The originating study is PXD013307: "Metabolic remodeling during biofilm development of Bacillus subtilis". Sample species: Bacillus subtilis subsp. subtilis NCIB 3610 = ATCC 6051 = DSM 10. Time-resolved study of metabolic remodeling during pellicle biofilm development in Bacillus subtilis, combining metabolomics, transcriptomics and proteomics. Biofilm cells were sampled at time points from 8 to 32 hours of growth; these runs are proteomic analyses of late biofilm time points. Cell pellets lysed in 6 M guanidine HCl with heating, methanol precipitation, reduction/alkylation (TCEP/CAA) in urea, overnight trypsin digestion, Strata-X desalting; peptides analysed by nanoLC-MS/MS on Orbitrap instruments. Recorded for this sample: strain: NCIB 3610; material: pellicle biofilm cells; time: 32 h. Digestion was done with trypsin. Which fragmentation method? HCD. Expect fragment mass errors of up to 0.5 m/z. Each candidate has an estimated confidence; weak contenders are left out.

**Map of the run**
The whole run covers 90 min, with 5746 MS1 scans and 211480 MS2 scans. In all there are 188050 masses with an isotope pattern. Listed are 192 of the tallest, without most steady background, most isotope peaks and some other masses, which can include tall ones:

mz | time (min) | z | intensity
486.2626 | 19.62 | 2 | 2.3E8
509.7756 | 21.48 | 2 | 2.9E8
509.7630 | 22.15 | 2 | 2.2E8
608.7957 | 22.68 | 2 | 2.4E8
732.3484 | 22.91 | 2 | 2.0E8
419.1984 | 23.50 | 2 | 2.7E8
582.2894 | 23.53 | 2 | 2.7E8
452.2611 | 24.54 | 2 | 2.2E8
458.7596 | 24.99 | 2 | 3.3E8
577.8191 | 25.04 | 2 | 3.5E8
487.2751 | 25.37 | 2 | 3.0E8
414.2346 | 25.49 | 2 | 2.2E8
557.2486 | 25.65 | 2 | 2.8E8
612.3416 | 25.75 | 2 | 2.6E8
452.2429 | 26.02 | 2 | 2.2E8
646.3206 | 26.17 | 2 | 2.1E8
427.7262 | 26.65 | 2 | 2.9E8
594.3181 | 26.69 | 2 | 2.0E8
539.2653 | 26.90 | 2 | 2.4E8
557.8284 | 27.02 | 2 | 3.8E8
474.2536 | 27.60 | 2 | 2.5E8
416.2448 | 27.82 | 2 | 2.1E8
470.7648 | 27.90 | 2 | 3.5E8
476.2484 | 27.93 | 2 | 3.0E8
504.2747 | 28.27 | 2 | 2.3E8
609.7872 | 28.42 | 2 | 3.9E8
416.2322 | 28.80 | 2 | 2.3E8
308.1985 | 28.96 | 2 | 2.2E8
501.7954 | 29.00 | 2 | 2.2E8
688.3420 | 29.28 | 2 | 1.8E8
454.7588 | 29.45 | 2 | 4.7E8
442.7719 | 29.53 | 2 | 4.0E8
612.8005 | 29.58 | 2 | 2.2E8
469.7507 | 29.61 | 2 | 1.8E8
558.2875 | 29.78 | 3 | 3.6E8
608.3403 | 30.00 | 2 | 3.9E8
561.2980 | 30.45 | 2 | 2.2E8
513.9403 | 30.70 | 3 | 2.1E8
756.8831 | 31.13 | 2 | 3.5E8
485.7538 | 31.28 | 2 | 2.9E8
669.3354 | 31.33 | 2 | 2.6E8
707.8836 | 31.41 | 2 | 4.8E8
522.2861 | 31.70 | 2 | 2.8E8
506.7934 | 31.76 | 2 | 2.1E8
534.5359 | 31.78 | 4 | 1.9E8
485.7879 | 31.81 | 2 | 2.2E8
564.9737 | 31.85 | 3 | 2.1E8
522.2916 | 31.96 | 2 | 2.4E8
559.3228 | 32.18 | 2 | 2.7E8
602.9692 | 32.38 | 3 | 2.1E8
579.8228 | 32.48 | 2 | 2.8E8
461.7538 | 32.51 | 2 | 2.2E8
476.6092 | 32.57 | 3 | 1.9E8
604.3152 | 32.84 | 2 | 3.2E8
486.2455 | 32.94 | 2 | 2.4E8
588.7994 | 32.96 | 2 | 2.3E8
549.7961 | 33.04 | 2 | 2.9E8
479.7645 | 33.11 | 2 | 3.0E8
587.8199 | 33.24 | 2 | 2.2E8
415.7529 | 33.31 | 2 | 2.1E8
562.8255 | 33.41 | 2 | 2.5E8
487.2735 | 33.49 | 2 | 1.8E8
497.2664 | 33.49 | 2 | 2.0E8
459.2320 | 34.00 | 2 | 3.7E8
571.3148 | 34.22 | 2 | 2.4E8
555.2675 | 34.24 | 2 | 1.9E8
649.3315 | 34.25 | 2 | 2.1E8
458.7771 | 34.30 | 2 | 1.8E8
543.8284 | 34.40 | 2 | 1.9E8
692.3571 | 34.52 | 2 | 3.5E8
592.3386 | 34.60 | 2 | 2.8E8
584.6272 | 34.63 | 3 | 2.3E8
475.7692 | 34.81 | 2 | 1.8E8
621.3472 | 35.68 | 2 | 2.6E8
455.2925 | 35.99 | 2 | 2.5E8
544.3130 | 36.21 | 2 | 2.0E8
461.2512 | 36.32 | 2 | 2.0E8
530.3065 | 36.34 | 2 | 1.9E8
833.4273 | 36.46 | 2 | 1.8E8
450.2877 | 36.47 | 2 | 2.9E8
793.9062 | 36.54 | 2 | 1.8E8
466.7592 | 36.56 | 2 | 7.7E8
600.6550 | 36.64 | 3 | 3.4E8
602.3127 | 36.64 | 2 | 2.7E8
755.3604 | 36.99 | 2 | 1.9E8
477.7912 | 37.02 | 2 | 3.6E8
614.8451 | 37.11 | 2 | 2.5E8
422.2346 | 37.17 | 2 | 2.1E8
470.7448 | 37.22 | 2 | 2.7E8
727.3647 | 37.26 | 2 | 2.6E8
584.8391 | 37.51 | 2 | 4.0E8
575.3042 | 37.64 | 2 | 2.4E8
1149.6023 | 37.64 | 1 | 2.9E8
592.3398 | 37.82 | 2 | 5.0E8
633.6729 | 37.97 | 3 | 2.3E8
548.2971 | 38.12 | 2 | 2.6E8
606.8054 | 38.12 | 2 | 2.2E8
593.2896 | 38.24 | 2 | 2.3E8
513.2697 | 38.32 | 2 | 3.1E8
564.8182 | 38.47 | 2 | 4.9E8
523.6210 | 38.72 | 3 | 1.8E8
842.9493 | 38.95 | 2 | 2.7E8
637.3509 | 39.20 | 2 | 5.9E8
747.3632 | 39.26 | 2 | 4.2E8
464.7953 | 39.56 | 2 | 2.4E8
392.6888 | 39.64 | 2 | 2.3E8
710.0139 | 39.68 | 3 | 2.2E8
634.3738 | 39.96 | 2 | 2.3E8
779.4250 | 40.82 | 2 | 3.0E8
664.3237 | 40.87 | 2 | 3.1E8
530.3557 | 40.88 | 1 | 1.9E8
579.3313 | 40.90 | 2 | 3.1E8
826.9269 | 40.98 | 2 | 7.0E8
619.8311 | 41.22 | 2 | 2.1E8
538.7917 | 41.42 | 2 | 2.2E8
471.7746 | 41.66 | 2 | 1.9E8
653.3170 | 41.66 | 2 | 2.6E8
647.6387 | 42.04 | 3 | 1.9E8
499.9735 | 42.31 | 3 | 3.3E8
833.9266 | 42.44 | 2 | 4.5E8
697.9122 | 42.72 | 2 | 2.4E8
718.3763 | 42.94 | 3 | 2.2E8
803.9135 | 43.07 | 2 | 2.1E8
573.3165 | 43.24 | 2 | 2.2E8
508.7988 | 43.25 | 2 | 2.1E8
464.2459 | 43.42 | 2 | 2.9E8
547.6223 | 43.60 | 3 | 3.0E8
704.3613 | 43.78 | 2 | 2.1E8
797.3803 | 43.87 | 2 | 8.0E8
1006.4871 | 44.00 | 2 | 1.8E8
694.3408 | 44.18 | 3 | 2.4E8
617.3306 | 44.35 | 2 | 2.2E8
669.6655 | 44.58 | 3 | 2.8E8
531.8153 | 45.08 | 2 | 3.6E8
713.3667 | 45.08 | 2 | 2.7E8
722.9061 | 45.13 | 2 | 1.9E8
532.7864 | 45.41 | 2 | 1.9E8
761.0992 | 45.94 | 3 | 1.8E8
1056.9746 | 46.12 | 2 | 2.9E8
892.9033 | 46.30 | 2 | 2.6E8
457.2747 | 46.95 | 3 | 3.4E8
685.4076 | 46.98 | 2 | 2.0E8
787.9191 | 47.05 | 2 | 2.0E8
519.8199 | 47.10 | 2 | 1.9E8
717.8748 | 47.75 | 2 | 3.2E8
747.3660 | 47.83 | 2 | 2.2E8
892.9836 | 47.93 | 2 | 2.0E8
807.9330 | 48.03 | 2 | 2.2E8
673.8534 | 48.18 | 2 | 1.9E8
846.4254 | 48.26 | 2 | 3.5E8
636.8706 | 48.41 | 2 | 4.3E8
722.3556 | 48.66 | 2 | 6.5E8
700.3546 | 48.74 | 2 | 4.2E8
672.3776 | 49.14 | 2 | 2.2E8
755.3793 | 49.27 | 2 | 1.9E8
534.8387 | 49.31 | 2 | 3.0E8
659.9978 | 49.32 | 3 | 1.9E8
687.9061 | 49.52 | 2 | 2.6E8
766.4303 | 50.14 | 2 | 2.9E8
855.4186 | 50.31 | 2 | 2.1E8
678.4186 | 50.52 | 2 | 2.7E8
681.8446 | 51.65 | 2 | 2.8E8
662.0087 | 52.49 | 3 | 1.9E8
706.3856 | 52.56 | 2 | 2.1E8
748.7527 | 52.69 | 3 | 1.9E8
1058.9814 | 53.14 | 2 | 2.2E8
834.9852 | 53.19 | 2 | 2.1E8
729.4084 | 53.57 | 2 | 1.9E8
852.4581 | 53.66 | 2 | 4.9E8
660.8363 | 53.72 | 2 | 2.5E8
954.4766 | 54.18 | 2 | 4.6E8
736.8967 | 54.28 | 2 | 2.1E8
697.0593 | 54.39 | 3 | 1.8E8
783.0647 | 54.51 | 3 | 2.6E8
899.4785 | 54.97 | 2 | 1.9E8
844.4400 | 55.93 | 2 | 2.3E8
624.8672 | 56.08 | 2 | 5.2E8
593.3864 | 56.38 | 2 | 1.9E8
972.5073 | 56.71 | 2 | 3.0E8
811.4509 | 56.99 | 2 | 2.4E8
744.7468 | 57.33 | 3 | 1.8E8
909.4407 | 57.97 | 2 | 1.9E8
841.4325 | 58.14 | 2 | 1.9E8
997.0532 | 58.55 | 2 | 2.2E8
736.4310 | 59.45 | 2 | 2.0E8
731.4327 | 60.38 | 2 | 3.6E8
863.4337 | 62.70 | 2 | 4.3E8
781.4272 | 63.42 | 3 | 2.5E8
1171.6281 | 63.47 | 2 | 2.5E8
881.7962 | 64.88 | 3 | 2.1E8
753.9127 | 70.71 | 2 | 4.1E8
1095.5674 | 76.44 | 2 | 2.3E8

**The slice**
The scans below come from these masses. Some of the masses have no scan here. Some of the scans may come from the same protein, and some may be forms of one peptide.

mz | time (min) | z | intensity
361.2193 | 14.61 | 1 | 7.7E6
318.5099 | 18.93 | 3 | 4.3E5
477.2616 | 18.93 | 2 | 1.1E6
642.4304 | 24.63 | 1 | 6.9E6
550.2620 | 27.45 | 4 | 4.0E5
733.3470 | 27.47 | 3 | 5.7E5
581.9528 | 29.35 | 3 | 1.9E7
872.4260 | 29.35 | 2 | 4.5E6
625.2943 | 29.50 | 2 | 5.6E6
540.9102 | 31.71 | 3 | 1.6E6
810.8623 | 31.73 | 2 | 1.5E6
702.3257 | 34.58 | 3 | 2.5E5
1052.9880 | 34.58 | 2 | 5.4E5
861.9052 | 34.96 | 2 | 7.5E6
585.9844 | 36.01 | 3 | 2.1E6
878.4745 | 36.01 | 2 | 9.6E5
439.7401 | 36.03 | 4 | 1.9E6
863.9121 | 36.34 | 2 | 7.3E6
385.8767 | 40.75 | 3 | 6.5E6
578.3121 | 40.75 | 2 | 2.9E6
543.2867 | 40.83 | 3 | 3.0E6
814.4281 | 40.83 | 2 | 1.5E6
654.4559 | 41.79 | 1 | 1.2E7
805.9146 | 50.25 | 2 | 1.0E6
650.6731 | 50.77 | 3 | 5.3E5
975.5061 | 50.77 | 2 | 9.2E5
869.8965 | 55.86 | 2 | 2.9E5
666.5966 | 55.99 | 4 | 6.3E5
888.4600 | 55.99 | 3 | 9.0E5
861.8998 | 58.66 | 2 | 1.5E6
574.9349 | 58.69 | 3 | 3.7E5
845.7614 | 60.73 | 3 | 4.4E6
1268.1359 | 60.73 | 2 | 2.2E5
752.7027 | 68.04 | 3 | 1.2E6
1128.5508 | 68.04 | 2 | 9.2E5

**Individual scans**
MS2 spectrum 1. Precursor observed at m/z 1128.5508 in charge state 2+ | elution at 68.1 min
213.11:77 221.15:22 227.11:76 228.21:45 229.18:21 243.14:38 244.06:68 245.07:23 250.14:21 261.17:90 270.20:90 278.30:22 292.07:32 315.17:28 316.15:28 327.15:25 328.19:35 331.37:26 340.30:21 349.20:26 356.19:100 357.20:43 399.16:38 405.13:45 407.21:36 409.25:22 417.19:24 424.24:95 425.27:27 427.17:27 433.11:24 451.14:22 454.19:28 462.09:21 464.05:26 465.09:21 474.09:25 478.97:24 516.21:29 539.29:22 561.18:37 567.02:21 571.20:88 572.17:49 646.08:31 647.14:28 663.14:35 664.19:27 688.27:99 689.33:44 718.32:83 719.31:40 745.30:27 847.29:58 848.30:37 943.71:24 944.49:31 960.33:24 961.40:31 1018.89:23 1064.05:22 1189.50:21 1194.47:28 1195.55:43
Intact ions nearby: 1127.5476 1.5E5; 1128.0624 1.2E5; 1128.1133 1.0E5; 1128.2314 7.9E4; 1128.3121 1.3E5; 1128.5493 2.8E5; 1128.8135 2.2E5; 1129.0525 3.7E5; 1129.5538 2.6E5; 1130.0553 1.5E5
First choice: VIGYQDTVADSFIEFFYNK
Posterior probability: 0.99
Fragment annotation:
- b2, 213.11
- y2-H2O, 243.14
- y2, 261.17
- b3, 270.20
- y3, 424.24
- y3 13C, 425.27
- b4, 433.11
- b5, 561.18
- y4, 571.20
- y5, 718.32
- y5 13C, 719.31
- y6, 847.29
- y6 13C, 848.30
- y7, 960.33
- y9, 1194.47

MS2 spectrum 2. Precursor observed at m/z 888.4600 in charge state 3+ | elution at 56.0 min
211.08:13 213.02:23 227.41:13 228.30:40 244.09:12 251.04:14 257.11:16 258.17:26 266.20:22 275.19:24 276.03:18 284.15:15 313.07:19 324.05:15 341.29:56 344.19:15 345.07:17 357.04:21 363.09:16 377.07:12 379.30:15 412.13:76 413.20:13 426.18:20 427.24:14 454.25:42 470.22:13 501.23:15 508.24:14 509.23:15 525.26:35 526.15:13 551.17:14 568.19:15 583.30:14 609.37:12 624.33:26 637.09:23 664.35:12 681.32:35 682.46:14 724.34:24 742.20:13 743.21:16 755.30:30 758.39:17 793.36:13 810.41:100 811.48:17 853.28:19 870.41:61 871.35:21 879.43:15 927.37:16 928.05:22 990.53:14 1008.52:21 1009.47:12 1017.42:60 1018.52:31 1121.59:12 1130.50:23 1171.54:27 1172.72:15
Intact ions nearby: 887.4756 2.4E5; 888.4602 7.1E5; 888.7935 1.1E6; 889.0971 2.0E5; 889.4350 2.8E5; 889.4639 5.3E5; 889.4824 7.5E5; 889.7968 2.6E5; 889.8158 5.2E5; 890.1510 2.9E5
First choice: KVIINLEPTYC(+57.02)DSLFDMVIHQK
Posterior probability: 0.99
Fragment annotation:
- b2-NH3, 211.08
- y2-H2O, 257.11
- y2, 275.19
- b6^2 or b3, 341.29
- y3, 412.13
- y3 13C, 413.20
- b4, 454.25
- y4-NH3, 508.24
- y8^2, 509.23
- y4, 525.26
- y4 13C, 526.15
- y10^2, 609.37
- y5, 624.33
- b6-NH3, 664.35
- b6, 681.32
- b6 13C, 682.46
- y6, 755.30
- b13-H2O^2, 758.39
- b7-NH3, 793.36
- b7, 810.41
- b7 13C, 811.48
- y7, 870.41
- y7 13C, 871.35
- y15^2, 927.37
- b9-H2O, 990.53
- b9, 1008.52
- b9 13C, 1009.47
- y8, 1017.42
- y8 13C, 1018.52
- y9, 1130.50
- b10, 1171.54
- b10 13C, 1172.72

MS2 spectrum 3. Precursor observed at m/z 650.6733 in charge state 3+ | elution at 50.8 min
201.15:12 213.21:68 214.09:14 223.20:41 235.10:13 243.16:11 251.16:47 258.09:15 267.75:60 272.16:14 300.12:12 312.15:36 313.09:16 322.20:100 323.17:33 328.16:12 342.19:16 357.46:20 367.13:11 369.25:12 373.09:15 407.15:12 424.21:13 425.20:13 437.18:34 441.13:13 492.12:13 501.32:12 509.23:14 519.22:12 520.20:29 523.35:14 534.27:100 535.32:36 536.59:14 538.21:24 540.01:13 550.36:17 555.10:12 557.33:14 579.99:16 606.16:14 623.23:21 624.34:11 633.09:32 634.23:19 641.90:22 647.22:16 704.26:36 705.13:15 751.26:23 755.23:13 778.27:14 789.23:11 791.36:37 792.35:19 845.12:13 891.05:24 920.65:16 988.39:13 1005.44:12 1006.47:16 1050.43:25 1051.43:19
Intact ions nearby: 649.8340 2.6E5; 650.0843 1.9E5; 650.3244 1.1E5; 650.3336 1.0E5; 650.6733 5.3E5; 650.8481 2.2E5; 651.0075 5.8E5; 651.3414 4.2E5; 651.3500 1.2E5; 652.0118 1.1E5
First choice: IVVLTGAGMSTESGIPDFR
Posterior probability: 0.99
Fragment annotation:
- b2, 213.21
- y4^2, 267.75
- b3, 312.15
- y2, 322.20
- b4, 425.20
- y3, 437.18
- y4, 534.27
- y4 13C, 535.32
- y5, 647.22
- y6, 704.26
- y6 13C, 705.13
- y7, 791.36
- y7 13C, 792.35

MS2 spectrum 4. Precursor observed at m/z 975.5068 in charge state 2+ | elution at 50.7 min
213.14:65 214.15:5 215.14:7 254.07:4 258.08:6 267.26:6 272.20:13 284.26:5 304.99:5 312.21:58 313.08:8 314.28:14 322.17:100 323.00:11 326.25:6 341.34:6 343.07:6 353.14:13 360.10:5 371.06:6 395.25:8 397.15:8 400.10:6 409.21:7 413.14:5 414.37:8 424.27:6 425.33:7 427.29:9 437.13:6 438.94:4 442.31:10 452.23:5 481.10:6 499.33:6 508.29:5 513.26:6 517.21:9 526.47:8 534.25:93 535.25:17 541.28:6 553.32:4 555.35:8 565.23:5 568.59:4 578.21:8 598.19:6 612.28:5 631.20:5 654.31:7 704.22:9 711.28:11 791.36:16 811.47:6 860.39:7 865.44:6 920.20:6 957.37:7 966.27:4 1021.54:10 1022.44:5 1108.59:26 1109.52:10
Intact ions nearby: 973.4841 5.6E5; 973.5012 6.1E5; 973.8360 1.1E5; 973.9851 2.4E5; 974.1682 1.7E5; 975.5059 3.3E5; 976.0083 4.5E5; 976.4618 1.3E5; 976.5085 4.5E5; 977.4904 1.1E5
Same neutral mass as scan 3, at another charge and at about the same time. The peaks in common include scan 3's b2, b3, b4, y2, y3, y4, y6 and y7.
First choice: IVVLTGAGMSTESGIPDFR
Posterior probability: 0.99
Fragment annotation:
- b2, 213.14
- a3, 284.26
- b3, 312.21
- y2, 322.17
- b4, 425.33
- y3, 437.13
- b5-H2O, 508.29
- y4-NH3, 517.21
- b5, 526.47
- y4, 534.25
- y4 13C, 535.25
- a6, 555.35
- b7, 654.31
- y6, 704.22
- b8, 711.28
- y7, 791.36
- y9, 1021.54
- y9 13C, 1022.44
- y10, 1108.59
- y10 13C, 1109.52

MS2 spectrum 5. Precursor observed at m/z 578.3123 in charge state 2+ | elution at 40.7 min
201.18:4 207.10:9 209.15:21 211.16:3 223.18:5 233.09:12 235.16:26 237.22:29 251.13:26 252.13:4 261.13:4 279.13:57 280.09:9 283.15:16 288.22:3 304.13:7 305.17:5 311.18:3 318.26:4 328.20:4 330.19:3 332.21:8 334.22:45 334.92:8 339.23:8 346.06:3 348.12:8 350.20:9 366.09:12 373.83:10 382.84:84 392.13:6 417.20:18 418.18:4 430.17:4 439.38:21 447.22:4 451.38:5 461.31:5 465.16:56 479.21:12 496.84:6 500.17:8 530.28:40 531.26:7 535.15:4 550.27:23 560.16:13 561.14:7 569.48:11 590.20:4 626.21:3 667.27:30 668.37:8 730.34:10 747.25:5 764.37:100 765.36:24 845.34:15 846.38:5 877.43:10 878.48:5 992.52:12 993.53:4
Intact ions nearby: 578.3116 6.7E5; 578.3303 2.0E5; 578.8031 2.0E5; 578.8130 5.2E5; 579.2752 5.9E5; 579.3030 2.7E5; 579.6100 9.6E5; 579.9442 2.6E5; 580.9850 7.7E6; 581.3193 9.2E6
First choice: YDLPHLLER
Posterior probability: 0.99
Fragment annotation:
- a2, 251.13
- b2-H2O, 261.13
- b2, 279.13
- y2, 304.13
- y5^2, 334.22
- y6-H2O^2, 373.83
- y6^2, 382.84
- b3, 392.13
- y3, 417.20
- y3 13C, 418.18
- y7^2, 439.38
- y8^2, 496.84
- y4, 530.28
- y4 13C, 531.26
- prec-H2O^2, 569.48
- b5, 626.21
- y5, 667.27
- y5 13C, 668.37
- y6, 764.37
- y6 13C, 765.36
- y7, 877.43
- y7 13C, 878.48
- y8, 992.52
- y8 13C, 993.53

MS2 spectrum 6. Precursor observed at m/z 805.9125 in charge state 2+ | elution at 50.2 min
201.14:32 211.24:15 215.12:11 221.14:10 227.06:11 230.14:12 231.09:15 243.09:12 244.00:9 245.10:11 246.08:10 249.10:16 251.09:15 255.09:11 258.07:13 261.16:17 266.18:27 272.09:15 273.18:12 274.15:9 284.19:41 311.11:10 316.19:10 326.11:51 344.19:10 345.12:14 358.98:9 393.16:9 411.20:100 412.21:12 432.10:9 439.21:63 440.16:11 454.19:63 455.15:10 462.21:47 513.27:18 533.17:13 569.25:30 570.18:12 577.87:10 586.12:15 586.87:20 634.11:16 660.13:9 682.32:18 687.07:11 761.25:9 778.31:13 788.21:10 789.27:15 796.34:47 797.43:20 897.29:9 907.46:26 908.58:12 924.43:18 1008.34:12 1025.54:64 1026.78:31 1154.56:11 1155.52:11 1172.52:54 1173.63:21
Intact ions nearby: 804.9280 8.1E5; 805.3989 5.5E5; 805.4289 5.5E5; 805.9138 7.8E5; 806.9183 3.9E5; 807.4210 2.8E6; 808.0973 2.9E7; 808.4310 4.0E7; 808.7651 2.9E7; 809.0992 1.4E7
First choice: (-17.03)-QVDIFTQNIDGLHK
Posterior probability: 0.99
Fragment annotation:
- y2-H2O, 266.18
- y2, 284.19
- b3, 326.11
- a4, 411.20
- b4, 439.21
- b4 13C, 440.16
- y4, 454.19
- y4 13C, 455.15
- y9^2, 513.27
- y5, 569.25
- y5 13C, 570.18
- b5, 586.12
- y10^2, 586.87
- y6, 682.32
- y7, 796.34
- y7 13C, 797.43
- y8-NH3, 907.46
- y8-NH3 13C, 908.58
- y8, 924.43
- y9, 1025.54
- y10-H2O, 1154.56
- y10-NH3, 1155.52
- y10, 1172.52
- y10 13C, 1173.63

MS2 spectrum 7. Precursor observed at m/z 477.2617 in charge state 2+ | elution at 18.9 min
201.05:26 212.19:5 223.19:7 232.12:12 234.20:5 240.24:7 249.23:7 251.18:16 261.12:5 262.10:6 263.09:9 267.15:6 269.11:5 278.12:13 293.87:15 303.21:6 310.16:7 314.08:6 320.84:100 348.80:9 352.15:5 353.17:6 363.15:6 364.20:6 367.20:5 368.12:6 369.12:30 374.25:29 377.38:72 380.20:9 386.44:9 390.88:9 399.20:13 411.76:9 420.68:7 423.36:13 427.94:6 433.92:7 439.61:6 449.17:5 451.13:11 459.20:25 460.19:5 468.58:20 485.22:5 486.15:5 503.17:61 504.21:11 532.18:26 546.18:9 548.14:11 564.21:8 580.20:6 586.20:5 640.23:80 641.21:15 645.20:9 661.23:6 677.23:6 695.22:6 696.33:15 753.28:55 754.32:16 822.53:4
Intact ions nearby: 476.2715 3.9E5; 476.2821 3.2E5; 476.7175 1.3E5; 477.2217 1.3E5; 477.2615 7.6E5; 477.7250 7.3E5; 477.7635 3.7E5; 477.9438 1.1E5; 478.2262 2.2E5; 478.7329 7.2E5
First choice: SILHEAQR
Posterior probability: 0.99
Fragment annotation:
- b2, 201.05
- y2, 303.21
- b3, 314.08
- y5^2, 320.84
- y3, 374.25
- y6^2, 377.38
- b4, 451.13
- y4-H2O, 485.22
- y4, 503.17
- y4 13C, 504.21
- b5, 580.20
- y5, 640.23
- y5 13C, 641.21
- y6, 753.28
- y6 13C, 754.32

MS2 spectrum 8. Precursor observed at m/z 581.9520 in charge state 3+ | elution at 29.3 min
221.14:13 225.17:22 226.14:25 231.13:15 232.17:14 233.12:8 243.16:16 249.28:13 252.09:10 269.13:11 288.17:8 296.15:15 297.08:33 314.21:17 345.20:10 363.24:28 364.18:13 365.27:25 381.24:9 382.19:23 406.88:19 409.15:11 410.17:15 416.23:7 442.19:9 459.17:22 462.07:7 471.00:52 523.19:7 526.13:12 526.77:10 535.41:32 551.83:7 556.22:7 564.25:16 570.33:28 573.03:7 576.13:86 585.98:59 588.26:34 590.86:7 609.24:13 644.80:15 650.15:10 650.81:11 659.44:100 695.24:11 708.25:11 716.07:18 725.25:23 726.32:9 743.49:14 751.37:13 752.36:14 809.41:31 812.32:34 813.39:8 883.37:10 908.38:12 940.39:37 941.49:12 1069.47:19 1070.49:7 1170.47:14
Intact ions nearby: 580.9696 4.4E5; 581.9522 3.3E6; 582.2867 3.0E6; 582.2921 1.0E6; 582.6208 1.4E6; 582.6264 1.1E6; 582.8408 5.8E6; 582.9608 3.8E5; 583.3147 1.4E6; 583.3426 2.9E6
First choice: QNAIFTEGASHENIGR
Posterior probability: 0.99
Fragment annotation:
- b2, 243.16
- b3-H2O, 296.15
- b3-NH3, 297.08
- b3 or y9^3, 314.21
- y3, 345.20
- y6^2, 363.24
- y7^2, 406.88
- b4-H2O, 409.15
- b4-NH3, 410.17
- y8^2 or y4-NH3, 442.19
- y4, 459.17
- y9^2, 471.00
- y10^2, 535.41
- b5-H2O, 556.22
- prec-H2O^3, 576.13
- y11^2, 585.98
- y5, 588.26
- y12^2, 659.44
- y6-NH3, 708.25
- y13^2, 716.07
- y6, 725.25
- y6 13C, 726.32
- y14^2, 751.37
- y7, 812.32
- y7 13C, 813.39
- y8, 883.37
- y9, 940.39
- y9 13C, 941.49
- y10, 1069.47
- y10 13C, 1070.49
- y11, 1170.47

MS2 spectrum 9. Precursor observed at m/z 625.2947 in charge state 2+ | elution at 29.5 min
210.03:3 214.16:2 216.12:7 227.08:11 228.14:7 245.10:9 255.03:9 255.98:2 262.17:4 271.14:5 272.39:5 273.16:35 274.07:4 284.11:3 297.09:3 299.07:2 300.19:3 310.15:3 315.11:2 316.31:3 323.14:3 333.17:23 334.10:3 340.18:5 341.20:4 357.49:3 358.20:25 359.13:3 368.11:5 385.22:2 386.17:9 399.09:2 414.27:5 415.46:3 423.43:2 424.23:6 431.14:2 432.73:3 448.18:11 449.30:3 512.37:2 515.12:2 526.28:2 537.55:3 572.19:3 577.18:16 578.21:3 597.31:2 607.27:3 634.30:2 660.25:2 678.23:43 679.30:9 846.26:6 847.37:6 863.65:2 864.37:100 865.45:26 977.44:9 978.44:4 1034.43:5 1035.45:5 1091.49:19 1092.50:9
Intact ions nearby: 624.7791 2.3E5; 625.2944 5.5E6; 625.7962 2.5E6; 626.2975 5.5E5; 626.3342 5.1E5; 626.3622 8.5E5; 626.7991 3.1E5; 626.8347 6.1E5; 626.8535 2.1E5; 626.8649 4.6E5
First choice: SAGGIWTEDASR
Posterior probability: 0.99
Fragment annotation:
- b3, 216.12
- a4 or y2-NH3, 245.10
- b4-H2O, 255.03
- y2, 262.17
- b4, 273.16
- y3-H2O, 315.11
- y3, 333.17
- a5, 358.20
- b5-H2O, 368.11
- b5, 386.17
- y4-NH3, 431.14
- y7^2, 432.73
- y4, 448.18
- y4 13C, 449.30
- b6, 572.19
- y5, 577.18
- y5 13C, 578.21
- y6-H2O, 660.25
- y6, 678.23
- y6 13C, 679.30
- y7-H2O, 846.26
- y7, 864.37
- y7 13C, 865.45
- y8, 977.44
- y8 13C, 978.44
- y9, 1034.43
- y10, 1091.49
- y10 13C, 1092.50

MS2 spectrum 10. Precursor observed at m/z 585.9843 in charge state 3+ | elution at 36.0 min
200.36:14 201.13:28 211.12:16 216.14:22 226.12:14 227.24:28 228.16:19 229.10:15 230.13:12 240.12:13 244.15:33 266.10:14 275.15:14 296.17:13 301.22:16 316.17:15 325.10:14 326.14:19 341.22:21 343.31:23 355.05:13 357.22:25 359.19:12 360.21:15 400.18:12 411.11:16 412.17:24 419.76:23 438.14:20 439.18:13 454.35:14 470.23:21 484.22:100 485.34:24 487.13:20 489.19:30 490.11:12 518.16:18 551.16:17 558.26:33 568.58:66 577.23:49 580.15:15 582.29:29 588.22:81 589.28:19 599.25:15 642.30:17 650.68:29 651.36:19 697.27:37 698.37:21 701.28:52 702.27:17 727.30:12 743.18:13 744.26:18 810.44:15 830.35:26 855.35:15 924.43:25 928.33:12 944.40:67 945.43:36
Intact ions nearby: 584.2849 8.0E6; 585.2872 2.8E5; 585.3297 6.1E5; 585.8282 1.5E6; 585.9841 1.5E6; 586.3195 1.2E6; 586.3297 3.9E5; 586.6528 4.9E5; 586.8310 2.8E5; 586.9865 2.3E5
First choice: QVDIFTQNIDGLHKK
Posterior probability: 0.99
Fragment annotation:
- y2, 275.15
- b3-H2O, 325.10
- y3, 412.17
- b4-H2O, 438.14
- y10^2, 577.23
- prec-H2O^3, 580.15
- y5, 582.29
- b10^2, 588.22
- y11^2, 650.68
- y6, 697.27
- y6 13C, 698.37
- y7, 810.44
- y8, 924.43
- b8-H2O, 928.33

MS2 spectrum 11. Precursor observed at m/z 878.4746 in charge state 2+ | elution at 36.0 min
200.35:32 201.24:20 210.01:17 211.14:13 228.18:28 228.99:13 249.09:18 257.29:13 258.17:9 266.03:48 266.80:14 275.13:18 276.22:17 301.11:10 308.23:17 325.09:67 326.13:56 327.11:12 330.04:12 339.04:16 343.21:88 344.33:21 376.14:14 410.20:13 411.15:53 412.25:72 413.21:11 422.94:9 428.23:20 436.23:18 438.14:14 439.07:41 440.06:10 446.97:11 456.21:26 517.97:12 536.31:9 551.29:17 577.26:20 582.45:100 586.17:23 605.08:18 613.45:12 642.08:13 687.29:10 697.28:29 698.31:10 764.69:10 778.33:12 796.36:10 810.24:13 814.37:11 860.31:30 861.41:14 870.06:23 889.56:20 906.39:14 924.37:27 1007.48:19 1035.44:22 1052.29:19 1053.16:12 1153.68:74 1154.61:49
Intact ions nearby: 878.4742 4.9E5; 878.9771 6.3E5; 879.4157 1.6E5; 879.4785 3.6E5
Same neutral mass as scan 10, at another charge and at about the same time. The peaks in common include that scan's y2, y3, y5 and y6.
First choice: QVDIFTQNIDGLHKK
Posterior probability: 0.99
Fragment annotation:
- a2, 200.35
- b2, 228.18
- y2-H2O, 257.29
- y2, 275.13
- b3-H2O, 325.09
- b3, 343.21
- y3, 412.25
- y3 13C, 413.21
- a4, 428.23
- b4, 456.21
- y5, 582.45
- b6-NH3, 687.29
- y6, 697.28
- y6 13C, 698.31
- b7-H2O or y14^2, 814.37
- y10, 1153.68
- y10 13C, 1154.61

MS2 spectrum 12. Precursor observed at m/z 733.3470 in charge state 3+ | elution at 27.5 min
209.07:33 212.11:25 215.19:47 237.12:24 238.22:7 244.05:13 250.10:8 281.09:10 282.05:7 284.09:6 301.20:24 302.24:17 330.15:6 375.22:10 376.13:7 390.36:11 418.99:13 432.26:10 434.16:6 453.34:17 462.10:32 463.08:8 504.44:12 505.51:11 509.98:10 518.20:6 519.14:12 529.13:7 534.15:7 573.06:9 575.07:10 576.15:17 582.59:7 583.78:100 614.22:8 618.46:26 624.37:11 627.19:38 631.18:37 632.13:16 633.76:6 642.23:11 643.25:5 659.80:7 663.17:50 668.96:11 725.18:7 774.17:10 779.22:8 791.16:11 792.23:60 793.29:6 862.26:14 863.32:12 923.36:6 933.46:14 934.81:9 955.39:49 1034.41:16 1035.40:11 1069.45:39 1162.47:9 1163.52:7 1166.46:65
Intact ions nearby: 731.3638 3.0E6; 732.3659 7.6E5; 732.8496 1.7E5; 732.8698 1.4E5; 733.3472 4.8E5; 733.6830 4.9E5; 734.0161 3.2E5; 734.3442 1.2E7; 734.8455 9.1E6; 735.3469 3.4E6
First choice: HVYELHGSIQTAAC(+57.02)PAC(+57.02)GAR
Posterior probability: 0.99
Fragment annotation:
- a2, 209.07
- b2, 237.12
- b6^2, 390.36
- b7^2, 418.99
- b8^2, 462.10
- b4, 529.13
- y5, 534.15
- b5-H2O or b11-H2O^2, 624.37
- y6, 631.18
- y6 13C, 632.13
- b11^2, 633.76
- b5, 642.23
- b5 13C, 643.25
- b12-H2O^2, 659.80
- b12^2, 668.96
- b6 or y15^2, 779.22
- y7, 791.16
- y8, 862.26
- b8, 923.36
- y9, 933.46
- y10, 1034.41
- y10 13C, 1035.40
- y11, 1162.47
- y11 13C, 1163.52

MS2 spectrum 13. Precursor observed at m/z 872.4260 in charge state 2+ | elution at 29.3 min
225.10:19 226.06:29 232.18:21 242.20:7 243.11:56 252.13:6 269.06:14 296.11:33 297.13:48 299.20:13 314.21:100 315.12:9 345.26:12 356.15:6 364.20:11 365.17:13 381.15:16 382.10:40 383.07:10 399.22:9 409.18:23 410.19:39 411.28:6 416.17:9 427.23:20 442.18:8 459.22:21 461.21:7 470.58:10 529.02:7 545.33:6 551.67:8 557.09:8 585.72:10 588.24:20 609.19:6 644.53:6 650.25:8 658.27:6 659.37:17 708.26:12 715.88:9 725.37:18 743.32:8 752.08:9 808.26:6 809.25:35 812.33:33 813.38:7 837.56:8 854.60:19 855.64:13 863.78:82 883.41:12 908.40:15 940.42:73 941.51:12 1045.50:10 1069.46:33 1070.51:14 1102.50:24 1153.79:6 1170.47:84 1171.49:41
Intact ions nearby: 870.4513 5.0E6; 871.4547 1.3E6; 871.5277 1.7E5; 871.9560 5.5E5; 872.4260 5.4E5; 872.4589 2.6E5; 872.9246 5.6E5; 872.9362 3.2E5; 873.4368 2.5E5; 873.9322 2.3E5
Same neutral mass as scan 8, at another charge and at about the same time. Recurring here: that scan's y7, y8, y9, y10, y11, y11^2, y12^2 and y13^2.
First choice: QNAIFTEGASHENIGR
Posterior probability: 0.99
Fragment annotation:
- b2-H2O, 225.10
- b2-NH3, 226.06
- y2, 232.18
- b2, 243.11
- b3-H2O, 296.11
- b3-NH3, 297.13
- b3, 314.21
- y3, 345.26
- a4, 399.22
- b4-H2O, 409.18
- b4-NH3, 410.19
- b4-NH3 13C, 411.28
- b4, 427.23
- y4, 459.22
- y11^2, 585.72
- y5, 588.24
- b6-NH3, 658.27
- y12^2, 659.37
- y6-NH3, 708.26
- y13^2, 715.88
- y6, 725.37
- y15^2, 808.26
- y7, 812.33
- y7 13C, 813.38
- prec-H2O^2, 863.78
- y8, 883.41
- y9, 940.42
- y9 13C, 941.51
- y10, 1069.46
- y10 13C, 1070.51
- y11, 1170.47
- y11 13C, 1171.49

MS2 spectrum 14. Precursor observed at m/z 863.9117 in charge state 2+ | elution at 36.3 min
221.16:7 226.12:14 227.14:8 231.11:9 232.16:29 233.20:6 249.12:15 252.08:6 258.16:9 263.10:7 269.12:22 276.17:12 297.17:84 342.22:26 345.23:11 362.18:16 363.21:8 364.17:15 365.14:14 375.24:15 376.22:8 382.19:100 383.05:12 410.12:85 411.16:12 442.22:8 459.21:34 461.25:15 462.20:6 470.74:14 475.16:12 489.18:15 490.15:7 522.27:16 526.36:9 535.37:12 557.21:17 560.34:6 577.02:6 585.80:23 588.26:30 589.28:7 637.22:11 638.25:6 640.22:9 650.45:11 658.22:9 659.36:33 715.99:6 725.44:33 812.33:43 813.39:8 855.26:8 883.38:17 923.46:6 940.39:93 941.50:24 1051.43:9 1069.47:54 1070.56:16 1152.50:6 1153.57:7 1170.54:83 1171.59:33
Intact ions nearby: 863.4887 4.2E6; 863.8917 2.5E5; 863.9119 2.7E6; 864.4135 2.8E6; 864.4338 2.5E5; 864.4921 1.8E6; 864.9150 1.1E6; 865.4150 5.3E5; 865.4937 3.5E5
Compared with scan 8, the neutral mass is about 17.03 Da lighter. Shared peaks include that scan's y9, y9^2, y10, y10^2, y11, y11^2, y12^2 and y13^2. Shifted by that mass: that scan's b2 to 226.12.
First choice: (-17.03)-QNAIFTEGASHENIGR
Posterior probability: 0.99
Fragment annotation:
- b2, 226.12
- y2, 232.16
- a3, 269.12
- b3, 297.17
- y3, 345.23
- a4, 382.19
- b4, 410.12
- b4 13C, 411.16
- y4, 459.21
- y9^2, 470.74
- y10-H2O^2, 526.36
- y10^2, 535.37
- b5, 557.21
- y11^2, 585.80
- y5, 588.26
- y5 13C, 589.28
- b6-H2O, 640.22
- y12-H2O^2, 650.45
- b6, 658.22
- y12^2, 659.36
- y13^2, 715.99
- y6, 725.44
- y7, 812.33
- y7 13C, 813.39
- y8, 883.38
- y9-NH3, 923.46
- y9, 940.39
- y9 13C, 941.50
- y10-H2O, 1051.43
- y10, 1069.47
- y10 13C, 1070.56
- y11-H2O, 1152.50
- y11-NH3, 1153.57
- y11, 1170.54
- y11 13C, 1171.59

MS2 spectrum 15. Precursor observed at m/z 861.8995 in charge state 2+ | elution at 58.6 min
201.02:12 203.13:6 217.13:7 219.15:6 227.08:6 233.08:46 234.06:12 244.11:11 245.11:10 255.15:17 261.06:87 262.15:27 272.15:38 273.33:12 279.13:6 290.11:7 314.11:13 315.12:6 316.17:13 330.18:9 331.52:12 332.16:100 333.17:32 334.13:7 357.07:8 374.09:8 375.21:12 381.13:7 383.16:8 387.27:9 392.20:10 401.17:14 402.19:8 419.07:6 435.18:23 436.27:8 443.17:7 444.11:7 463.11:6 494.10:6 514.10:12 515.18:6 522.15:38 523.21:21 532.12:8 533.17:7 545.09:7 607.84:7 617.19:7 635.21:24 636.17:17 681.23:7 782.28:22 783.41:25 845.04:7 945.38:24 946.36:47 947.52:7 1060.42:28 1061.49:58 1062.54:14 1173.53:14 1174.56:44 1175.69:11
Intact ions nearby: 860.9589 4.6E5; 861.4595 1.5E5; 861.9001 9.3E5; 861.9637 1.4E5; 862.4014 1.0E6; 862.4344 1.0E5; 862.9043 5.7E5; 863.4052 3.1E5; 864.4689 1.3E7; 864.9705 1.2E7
First choice: MEAMSLDYFLSYPR
Posterior probability: 0.99
Fragment annotation:
- a2, 233.08
- y2-NH3, 255.15
- b2, 261.06
- y2, 272.15
- b3-H2O, 314.11
- b3, 332.16
- y3, 435.18
- y3 13C, 436.27
- b4, 463.11
- y4, 522.15
- b5-H2O, 532.12
- y5-H2O, 617.19
- y5 or a6, 635.21
- y6, 782.28
- y7, 945.38
- y8, 1060.42
- y9, 1173.53

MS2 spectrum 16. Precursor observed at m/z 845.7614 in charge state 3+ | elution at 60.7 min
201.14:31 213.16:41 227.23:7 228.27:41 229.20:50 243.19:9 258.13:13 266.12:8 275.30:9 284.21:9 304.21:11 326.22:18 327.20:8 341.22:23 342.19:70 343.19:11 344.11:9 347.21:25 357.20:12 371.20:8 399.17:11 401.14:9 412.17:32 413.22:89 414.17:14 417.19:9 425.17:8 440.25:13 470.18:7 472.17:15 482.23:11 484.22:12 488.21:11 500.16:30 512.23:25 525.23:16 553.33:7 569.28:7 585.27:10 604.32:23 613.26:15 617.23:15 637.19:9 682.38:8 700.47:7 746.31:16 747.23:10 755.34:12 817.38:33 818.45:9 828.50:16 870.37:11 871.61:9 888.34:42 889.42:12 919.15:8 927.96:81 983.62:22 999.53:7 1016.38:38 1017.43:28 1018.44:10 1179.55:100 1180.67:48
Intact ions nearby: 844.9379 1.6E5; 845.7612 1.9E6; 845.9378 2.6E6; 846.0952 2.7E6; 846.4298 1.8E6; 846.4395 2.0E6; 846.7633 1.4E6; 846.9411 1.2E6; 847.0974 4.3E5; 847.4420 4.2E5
Relative to scan 2, the neutral mass is about 128.10 Da lighter. The peaks in common include scan 2's y3, y4, y6, y7 and y8. Shifted by that mass: that scan's b4 to 326.22 (b3 here), b6 to 553.33 (b5 here), b7 to 682.38 (b6 here).
First choice: VIINLEPTYC(+57.02)DSLFDMVIHQK
Posterior probability: 0.99
Fragment annotation:
- b2, 213.16
- y2-NH3, 258.13
- b3, 326.22
- y3, 412.17
- b4, 440.25
- y4, 525.23
- b5, 553.33
- b6, 682.38
- y6, 755.34
- y13^2, 828.50
- y7, 870.37
- y8-H2O, 999.53
- y8, 1017.43
- y8 13C, 1018.44

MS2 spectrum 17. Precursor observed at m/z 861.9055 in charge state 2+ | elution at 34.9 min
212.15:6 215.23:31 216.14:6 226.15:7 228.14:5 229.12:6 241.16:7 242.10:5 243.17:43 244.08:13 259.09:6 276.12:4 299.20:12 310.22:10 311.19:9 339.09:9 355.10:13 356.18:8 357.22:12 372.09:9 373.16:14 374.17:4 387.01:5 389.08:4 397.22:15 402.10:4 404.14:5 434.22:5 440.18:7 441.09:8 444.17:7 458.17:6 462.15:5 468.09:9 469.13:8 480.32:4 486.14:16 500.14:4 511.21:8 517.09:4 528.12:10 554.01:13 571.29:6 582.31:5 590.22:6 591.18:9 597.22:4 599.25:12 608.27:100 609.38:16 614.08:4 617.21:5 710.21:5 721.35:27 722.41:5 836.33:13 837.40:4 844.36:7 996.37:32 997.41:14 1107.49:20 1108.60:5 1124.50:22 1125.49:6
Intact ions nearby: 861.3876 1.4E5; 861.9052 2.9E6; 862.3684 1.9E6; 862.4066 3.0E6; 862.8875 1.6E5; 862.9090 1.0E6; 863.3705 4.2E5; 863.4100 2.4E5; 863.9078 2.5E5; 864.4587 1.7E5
First choice: IEENLQC(+57.02)DLPNSYK
Posterior probability: 0.99
Fragment annotation:
- a2, 215.23
- b2, 243.17
- y2, 310.22
- b3-NH3, 355.10
- b3, 372.09
- y3, 397.22
- a4, 458.17
- b4-H2O, 468.09
- b4, 486.14
- y4, 511.21
- a5, 571.29
- b5-NH3, 582.31
- y5-H2O, 590.22
- y5-NH3, 591.18
- b5, 599.25
- y5, 608.27
- y5 13C, 609.38
- b6-NH3, 710.21
- y6, 721.35
- y6 13C, 722.41
- y7, 836.33
- y7 13C, 837.40
- y8, 996.37
- y8 13C, 997.41
- y9-NH3, 1107.49
- y9-NH3 13C, 1108.60
- y9, 1124.50
- y9 13C, 1125.49

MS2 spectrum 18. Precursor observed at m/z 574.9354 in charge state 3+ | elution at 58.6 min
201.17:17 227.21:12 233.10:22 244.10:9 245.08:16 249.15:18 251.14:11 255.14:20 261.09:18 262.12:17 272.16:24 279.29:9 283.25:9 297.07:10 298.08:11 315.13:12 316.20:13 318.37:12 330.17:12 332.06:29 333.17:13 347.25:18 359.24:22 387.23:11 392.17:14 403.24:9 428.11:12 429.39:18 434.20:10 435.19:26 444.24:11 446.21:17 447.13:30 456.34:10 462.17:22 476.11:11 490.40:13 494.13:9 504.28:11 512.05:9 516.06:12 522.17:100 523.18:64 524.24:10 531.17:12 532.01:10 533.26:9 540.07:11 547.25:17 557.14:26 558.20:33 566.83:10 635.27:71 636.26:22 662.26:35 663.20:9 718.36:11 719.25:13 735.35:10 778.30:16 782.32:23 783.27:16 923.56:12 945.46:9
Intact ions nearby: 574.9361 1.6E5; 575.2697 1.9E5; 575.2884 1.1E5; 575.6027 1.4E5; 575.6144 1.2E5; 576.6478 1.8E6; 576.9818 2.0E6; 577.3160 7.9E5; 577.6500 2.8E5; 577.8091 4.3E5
The same neutral mass as scan 15, at another charge and at about the same time. Shared peaks include scan 15's b2, b3, y2, y3, y4, y6 and y7.
First choice: MEAMSLDYFLSYPR
Posterior probability: 0.99
Fragment annotation:
- b2, 261.09
- y2, 272.16
- b3, 332.06
- y3, 435.19
- y4, 522.17
- y5, 635.27
- y5 13C, 636.26
- b7, 778.30
- y6, 782.32
- y7, 945.46

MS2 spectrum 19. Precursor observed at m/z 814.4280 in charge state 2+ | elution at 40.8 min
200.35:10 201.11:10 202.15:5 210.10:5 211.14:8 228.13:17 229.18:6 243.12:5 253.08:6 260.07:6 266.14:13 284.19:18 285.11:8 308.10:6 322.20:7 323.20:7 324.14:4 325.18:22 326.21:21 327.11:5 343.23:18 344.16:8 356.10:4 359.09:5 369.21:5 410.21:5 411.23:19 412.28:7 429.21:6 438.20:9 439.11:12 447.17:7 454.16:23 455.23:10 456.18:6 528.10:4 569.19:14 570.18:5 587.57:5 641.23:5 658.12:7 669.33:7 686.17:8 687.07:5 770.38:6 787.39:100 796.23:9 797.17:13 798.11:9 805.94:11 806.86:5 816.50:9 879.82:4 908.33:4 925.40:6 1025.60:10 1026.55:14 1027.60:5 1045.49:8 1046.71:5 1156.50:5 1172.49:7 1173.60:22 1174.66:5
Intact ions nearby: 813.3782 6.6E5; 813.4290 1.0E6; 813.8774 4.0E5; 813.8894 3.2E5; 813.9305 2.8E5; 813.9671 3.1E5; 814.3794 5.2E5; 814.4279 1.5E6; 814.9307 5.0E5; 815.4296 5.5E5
Relative to scan 6, this peptide measures about 17.03 Da heavier. The peaks in common include scan 6's y2, y4, y5, y7, y9 and y10. Shifted by that mass: that scan's b3 to 343.23.
First choice: QVDIFTQNIDGLHK
Posterior probability: 0.99
Fragment annotation:
- b2-H2O, 210.10
- b2-NH3, 211.14
- b2, 228.13
- y2-H2O, 266.14
- y2, 284.19
- b3-H2O, 325.18
- b3, 343.23
- b4-H2O, 438.20
- b4-NH3, 439.11
- y4, 454.16
- y5, 569.19
- y5 13C, 570.18
- b6-H2O, 686.17
- y7, 796.23
- y9, 1025.60
- b10-H2O, 1156.50
- y10, 1172.49

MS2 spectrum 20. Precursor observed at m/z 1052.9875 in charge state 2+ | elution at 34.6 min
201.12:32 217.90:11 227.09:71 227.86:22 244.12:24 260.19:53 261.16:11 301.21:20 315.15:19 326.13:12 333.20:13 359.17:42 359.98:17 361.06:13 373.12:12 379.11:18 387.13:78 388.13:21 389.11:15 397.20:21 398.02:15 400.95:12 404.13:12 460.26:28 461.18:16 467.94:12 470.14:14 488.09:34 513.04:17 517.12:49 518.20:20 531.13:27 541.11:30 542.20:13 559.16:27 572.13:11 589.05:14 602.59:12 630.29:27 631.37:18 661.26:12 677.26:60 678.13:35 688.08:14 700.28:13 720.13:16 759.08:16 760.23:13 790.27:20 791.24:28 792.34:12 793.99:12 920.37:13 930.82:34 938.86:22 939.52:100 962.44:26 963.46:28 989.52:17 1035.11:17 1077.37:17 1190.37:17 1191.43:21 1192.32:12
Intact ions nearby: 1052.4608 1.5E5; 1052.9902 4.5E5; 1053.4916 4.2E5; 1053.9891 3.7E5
First choice: EVPEC(+57.02)TAAGNNGDIC(+57.02)GTVLK
Posterior probability: 0.99
Fragment annotation:
- a2, 201.12
- y2, 260.19
- b3, 326.13
- y3, 359.17
- y4, 460.26
- y5, 517.12
- y5 13C, 518.20
- y6, 677.26
- y6 13C, 678.13
- y7, 790.27
- y18^2, 938.86
- y9, 962.44
- y11, 1190.37

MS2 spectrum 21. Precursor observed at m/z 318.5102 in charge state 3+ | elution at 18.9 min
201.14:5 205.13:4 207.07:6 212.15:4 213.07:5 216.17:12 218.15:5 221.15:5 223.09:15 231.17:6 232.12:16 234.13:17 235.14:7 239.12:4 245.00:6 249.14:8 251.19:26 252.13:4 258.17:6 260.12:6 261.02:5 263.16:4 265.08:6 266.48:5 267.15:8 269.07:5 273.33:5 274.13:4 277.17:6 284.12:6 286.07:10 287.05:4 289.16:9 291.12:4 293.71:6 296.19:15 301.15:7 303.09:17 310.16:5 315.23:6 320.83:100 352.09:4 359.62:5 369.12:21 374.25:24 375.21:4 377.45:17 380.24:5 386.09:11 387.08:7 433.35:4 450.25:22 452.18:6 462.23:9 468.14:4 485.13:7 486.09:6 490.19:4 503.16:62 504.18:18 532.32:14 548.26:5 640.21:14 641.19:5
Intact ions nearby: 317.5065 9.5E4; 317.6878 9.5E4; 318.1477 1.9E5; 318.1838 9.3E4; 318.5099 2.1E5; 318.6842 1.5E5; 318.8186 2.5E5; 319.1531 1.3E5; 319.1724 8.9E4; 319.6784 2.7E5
The same neutral mass as scan 7, in a different charge state and at about the same time. Recurring here: scan 7's b2, y2, y3, y4, y5, y5^2 and y6^2.
First choice: SILHEAQR
Posterior probability: 0.99
Fragment annotation:
- b2, 201.14
- a3 or y2-NH3, 286.07
- b3-H2O, 296.19
- y2, 303.09
- y5^2, 320.83
- y3, 374.25
- y3 13C, 375.21
- y6^2, 377.45
- y4, 503.16
- y4 13C, 504.18
- y5, 640.21
- y5 13C, 641.19

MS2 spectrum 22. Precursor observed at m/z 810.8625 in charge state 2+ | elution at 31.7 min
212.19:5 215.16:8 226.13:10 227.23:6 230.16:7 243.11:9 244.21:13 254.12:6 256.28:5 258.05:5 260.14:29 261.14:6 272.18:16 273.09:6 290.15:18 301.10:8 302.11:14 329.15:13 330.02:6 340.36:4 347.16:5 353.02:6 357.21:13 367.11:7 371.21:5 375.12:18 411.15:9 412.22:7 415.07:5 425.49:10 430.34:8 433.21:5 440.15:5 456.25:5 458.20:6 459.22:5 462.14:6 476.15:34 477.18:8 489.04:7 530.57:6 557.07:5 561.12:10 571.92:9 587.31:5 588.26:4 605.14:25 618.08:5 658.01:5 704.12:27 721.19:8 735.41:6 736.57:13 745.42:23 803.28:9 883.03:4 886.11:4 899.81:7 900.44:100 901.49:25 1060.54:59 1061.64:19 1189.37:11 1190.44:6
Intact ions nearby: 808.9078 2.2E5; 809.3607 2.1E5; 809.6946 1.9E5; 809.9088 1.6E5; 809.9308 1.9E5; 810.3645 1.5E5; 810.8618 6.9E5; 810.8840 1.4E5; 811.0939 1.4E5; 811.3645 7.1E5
First choice: MKDGEC(+57.02)PVVEWDR
Posterior probability: 0.99
Fragment annotation:
- b2-NH3, 243.11
- b2, 260.14
- y2-H2O, 272.18
- y2, 290.15
- a3, 347.16
- b3-H2O, 357.21
- b3, 375.12
- b4-NH3, 415.07
- y3-H2O, 458.20
- y3, 476.15
- y3 13C, 477.18
- b5, 561.12
- y4-H2O, 587.31
- y4, 605.14
- y5 or b6-NH3, 704.12
- b6, 721.19
- y12^2, 745.42
- y6, 803.28
- y7, 900.44
- y7 13C, 901.49
- y8, 1060.54
- y8 13C, 1061.64
- y9, 1189.37
- y9 13C, 1190.44

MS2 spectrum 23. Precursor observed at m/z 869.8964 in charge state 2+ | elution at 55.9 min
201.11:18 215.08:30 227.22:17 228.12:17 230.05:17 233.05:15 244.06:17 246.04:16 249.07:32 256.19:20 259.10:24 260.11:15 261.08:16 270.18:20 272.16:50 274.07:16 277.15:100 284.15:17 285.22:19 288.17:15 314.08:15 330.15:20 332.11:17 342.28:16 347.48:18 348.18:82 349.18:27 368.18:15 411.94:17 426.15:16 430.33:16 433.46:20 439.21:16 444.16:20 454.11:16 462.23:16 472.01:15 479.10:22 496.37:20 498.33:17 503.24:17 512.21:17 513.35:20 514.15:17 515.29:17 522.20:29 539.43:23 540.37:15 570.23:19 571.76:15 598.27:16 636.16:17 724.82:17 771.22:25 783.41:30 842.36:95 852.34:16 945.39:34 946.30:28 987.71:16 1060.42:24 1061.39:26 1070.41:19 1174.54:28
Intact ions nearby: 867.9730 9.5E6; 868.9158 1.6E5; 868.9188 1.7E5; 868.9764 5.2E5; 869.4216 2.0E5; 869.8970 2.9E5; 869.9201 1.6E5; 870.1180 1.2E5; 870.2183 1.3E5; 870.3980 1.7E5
Against scan 15, this peptide measures about 15.99 Da heavier. Shared peaks include that scan's y2, y4, y7 and y8. Moved by the same mass: that scan's b2 to 277.15, b3 to 348.18, b4 to 479.10.
First choice: M(+15.99)EAMSLDYFLSYPR
Posterior probability: 0.95
Fragment annotation:
- a2, 249.07
- b2-H2O, 259.10
- y2, 272.16
- b2, 277.15
- b3-H2O, 330.15
- b3, 348.18
- b4, 479.10
- y4, 522.20
- y7, 945.39
- y8, 1060.42

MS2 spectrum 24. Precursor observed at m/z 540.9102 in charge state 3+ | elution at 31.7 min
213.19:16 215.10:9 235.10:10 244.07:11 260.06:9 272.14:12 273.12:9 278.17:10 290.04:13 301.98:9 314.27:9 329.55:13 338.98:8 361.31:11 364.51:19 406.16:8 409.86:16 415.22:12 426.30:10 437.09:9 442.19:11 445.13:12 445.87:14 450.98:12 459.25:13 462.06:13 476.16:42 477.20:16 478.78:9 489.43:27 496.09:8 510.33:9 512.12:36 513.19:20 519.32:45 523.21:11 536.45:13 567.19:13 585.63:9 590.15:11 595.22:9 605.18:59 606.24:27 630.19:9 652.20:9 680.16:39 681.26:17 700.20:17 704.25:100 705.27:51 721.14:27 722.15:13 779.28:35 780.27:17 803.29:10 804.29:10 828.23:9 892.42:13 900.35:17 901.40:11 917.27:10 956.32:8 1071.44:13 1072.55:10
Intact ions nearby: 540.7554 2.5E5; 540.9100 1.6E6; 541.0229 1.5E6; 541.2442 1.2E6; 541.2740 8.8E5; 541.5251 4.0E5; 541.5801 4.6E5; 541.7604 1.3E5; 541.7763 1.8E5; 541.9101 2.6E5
Same neutral mass as scan 22, at another charge and at about the same time. Shared peaks include that scan's b2, b6, y2, y3, y4, y6 and y7.
First choice: MKDGEC(+57.02)PVVEWDR
Posterior probability: 0.99
Fragment annotation:
- b2, 260.06
- y2, 290.04
- b6^2, 361.31
- b7^2, 409.86
- b8^2, 459.25
- y3, 476.16
- y3 13C, 477.20
- y9^2, 595.22
- y4, 605.18
- y4 13C, 606.24
- y5, 704.25
- y5 13C, 705.27
- b6, 721.14
- b6 13C, 722.15
- y6, 803.29
- y7, 900.35
- y7 13C, 901.40
- b8, 917.27

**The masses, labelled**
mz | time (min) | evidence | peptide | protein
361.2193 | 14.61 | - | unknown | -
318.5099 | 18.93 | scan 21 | SILHEAQR | cobB
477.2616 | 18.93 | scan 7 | SILHEAQR | cobB
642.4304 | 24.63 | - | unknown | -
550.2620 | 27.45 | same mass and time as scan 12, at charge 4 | HVYELHGSIQTAAC(+57.02)PAC(+57.02)GAR | cobB
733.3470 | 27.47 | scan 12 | HVYELHGSIQTAAC(+57.02)PAC(+57.02)GAR | cobB
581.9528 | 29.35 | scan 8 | QNAIFTEGASHENIGR | yobK
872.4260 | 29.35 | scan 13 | QNAIFTEGASHENIGR | yobK
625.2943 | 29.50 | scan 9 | SAGGIWTEDASR | cobB
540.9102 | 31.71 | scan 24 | MKDGEC(+57.02)PVVEWDR | yobK
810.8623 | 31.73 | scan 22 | MKDGEC(+57.02)PVVEWDR | yobK
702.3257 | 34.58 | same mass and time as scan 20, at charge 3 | EVPEC(+57.02)TAAGNNGDIC(+57.02)GTVLK | cobB
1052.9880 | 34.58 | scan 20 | EVPEC(+57.02)TAAGNNGDIC(+57.02)GTVLK | cobB
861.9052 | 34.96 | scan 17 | IEENLQC(+57.02)DLPNSYK | yobK
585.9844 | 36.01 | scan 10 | QVDIFTQNIDGLHKK | cobB
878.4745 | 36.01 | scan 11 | QVDIFTQNIDGLHKK | cobB
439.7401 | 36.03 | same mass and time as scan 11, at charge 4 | QVDIFTQNIDGLHKK | cobB
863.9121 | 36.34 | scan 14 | (-17.03)-QNAIFTEGASHENIGR | yobK
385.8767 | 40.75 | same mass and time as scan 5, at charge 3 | YDLPHLLER | cobB
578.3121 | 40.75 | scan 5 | YDLPHLLER | cobB
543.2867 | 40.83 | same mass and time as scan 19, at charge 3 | QVDIFTQNIDGLHK | cobB
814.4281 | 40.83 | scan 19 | QVDIFTQNIDGLHK | cobB
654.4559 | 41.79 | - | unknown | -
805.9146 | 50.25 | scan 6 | (-17.03)-QVDIFTQNIDGLHK | cobB
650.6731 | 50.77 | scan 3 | IVVLTGAGMSTESGIPDFR | cobB
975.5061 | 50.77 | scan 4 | IVVLTGAGMSTESGIPDFR | cobB
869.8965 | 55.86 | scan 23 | M(+15.99)EAMSLDYFLSYPR | cobB
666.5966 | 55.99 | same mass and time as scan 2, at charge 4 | KVIINLEPTYC(+57.02)DSLFDMVIHQK | cobB
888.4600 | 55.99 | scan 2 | KVIINLEPTYC(+57.02)DSLFDMVIHQK | cobB
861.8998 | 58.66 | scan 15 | MEAMSLDYFLSYPR | cobB
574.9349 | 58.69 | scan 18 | MEAMSLDYFLSYPR | cobB
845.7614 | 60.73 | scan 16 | VIINLEPTYC(+57.02)DSLFDMVIHQK | cobB
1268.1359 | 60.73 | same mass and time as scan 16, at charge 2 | VIINLEPTYC(+57.02)DSLFDMVIHQK | cobB
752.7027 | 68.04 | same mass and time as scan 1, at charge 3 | VIGYQDTVADSFIEFFYNK | yobK
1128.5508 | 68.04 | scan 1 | VIGYQDTVADSFIEFFYNK | yobK

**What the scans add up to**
- Scans 1, 8, 13, 14, 17, 22 and 24: 4 peptides of Immunity protein YobK (yobK, O34596). These scans cover residues 15-44 and 105-136 of its 152 residues.
- Scans 2, 3, 4, 5, 6, 7, 9, 10, 11, 12, 15, 16, 18, 19, 20, 21 and 23: 11 peptides of NAD-dependent protein deacetylase (cobB, O07595). These scans cover residues 6-58, 94-108, 113-161 and 214-235 of its 247 residues.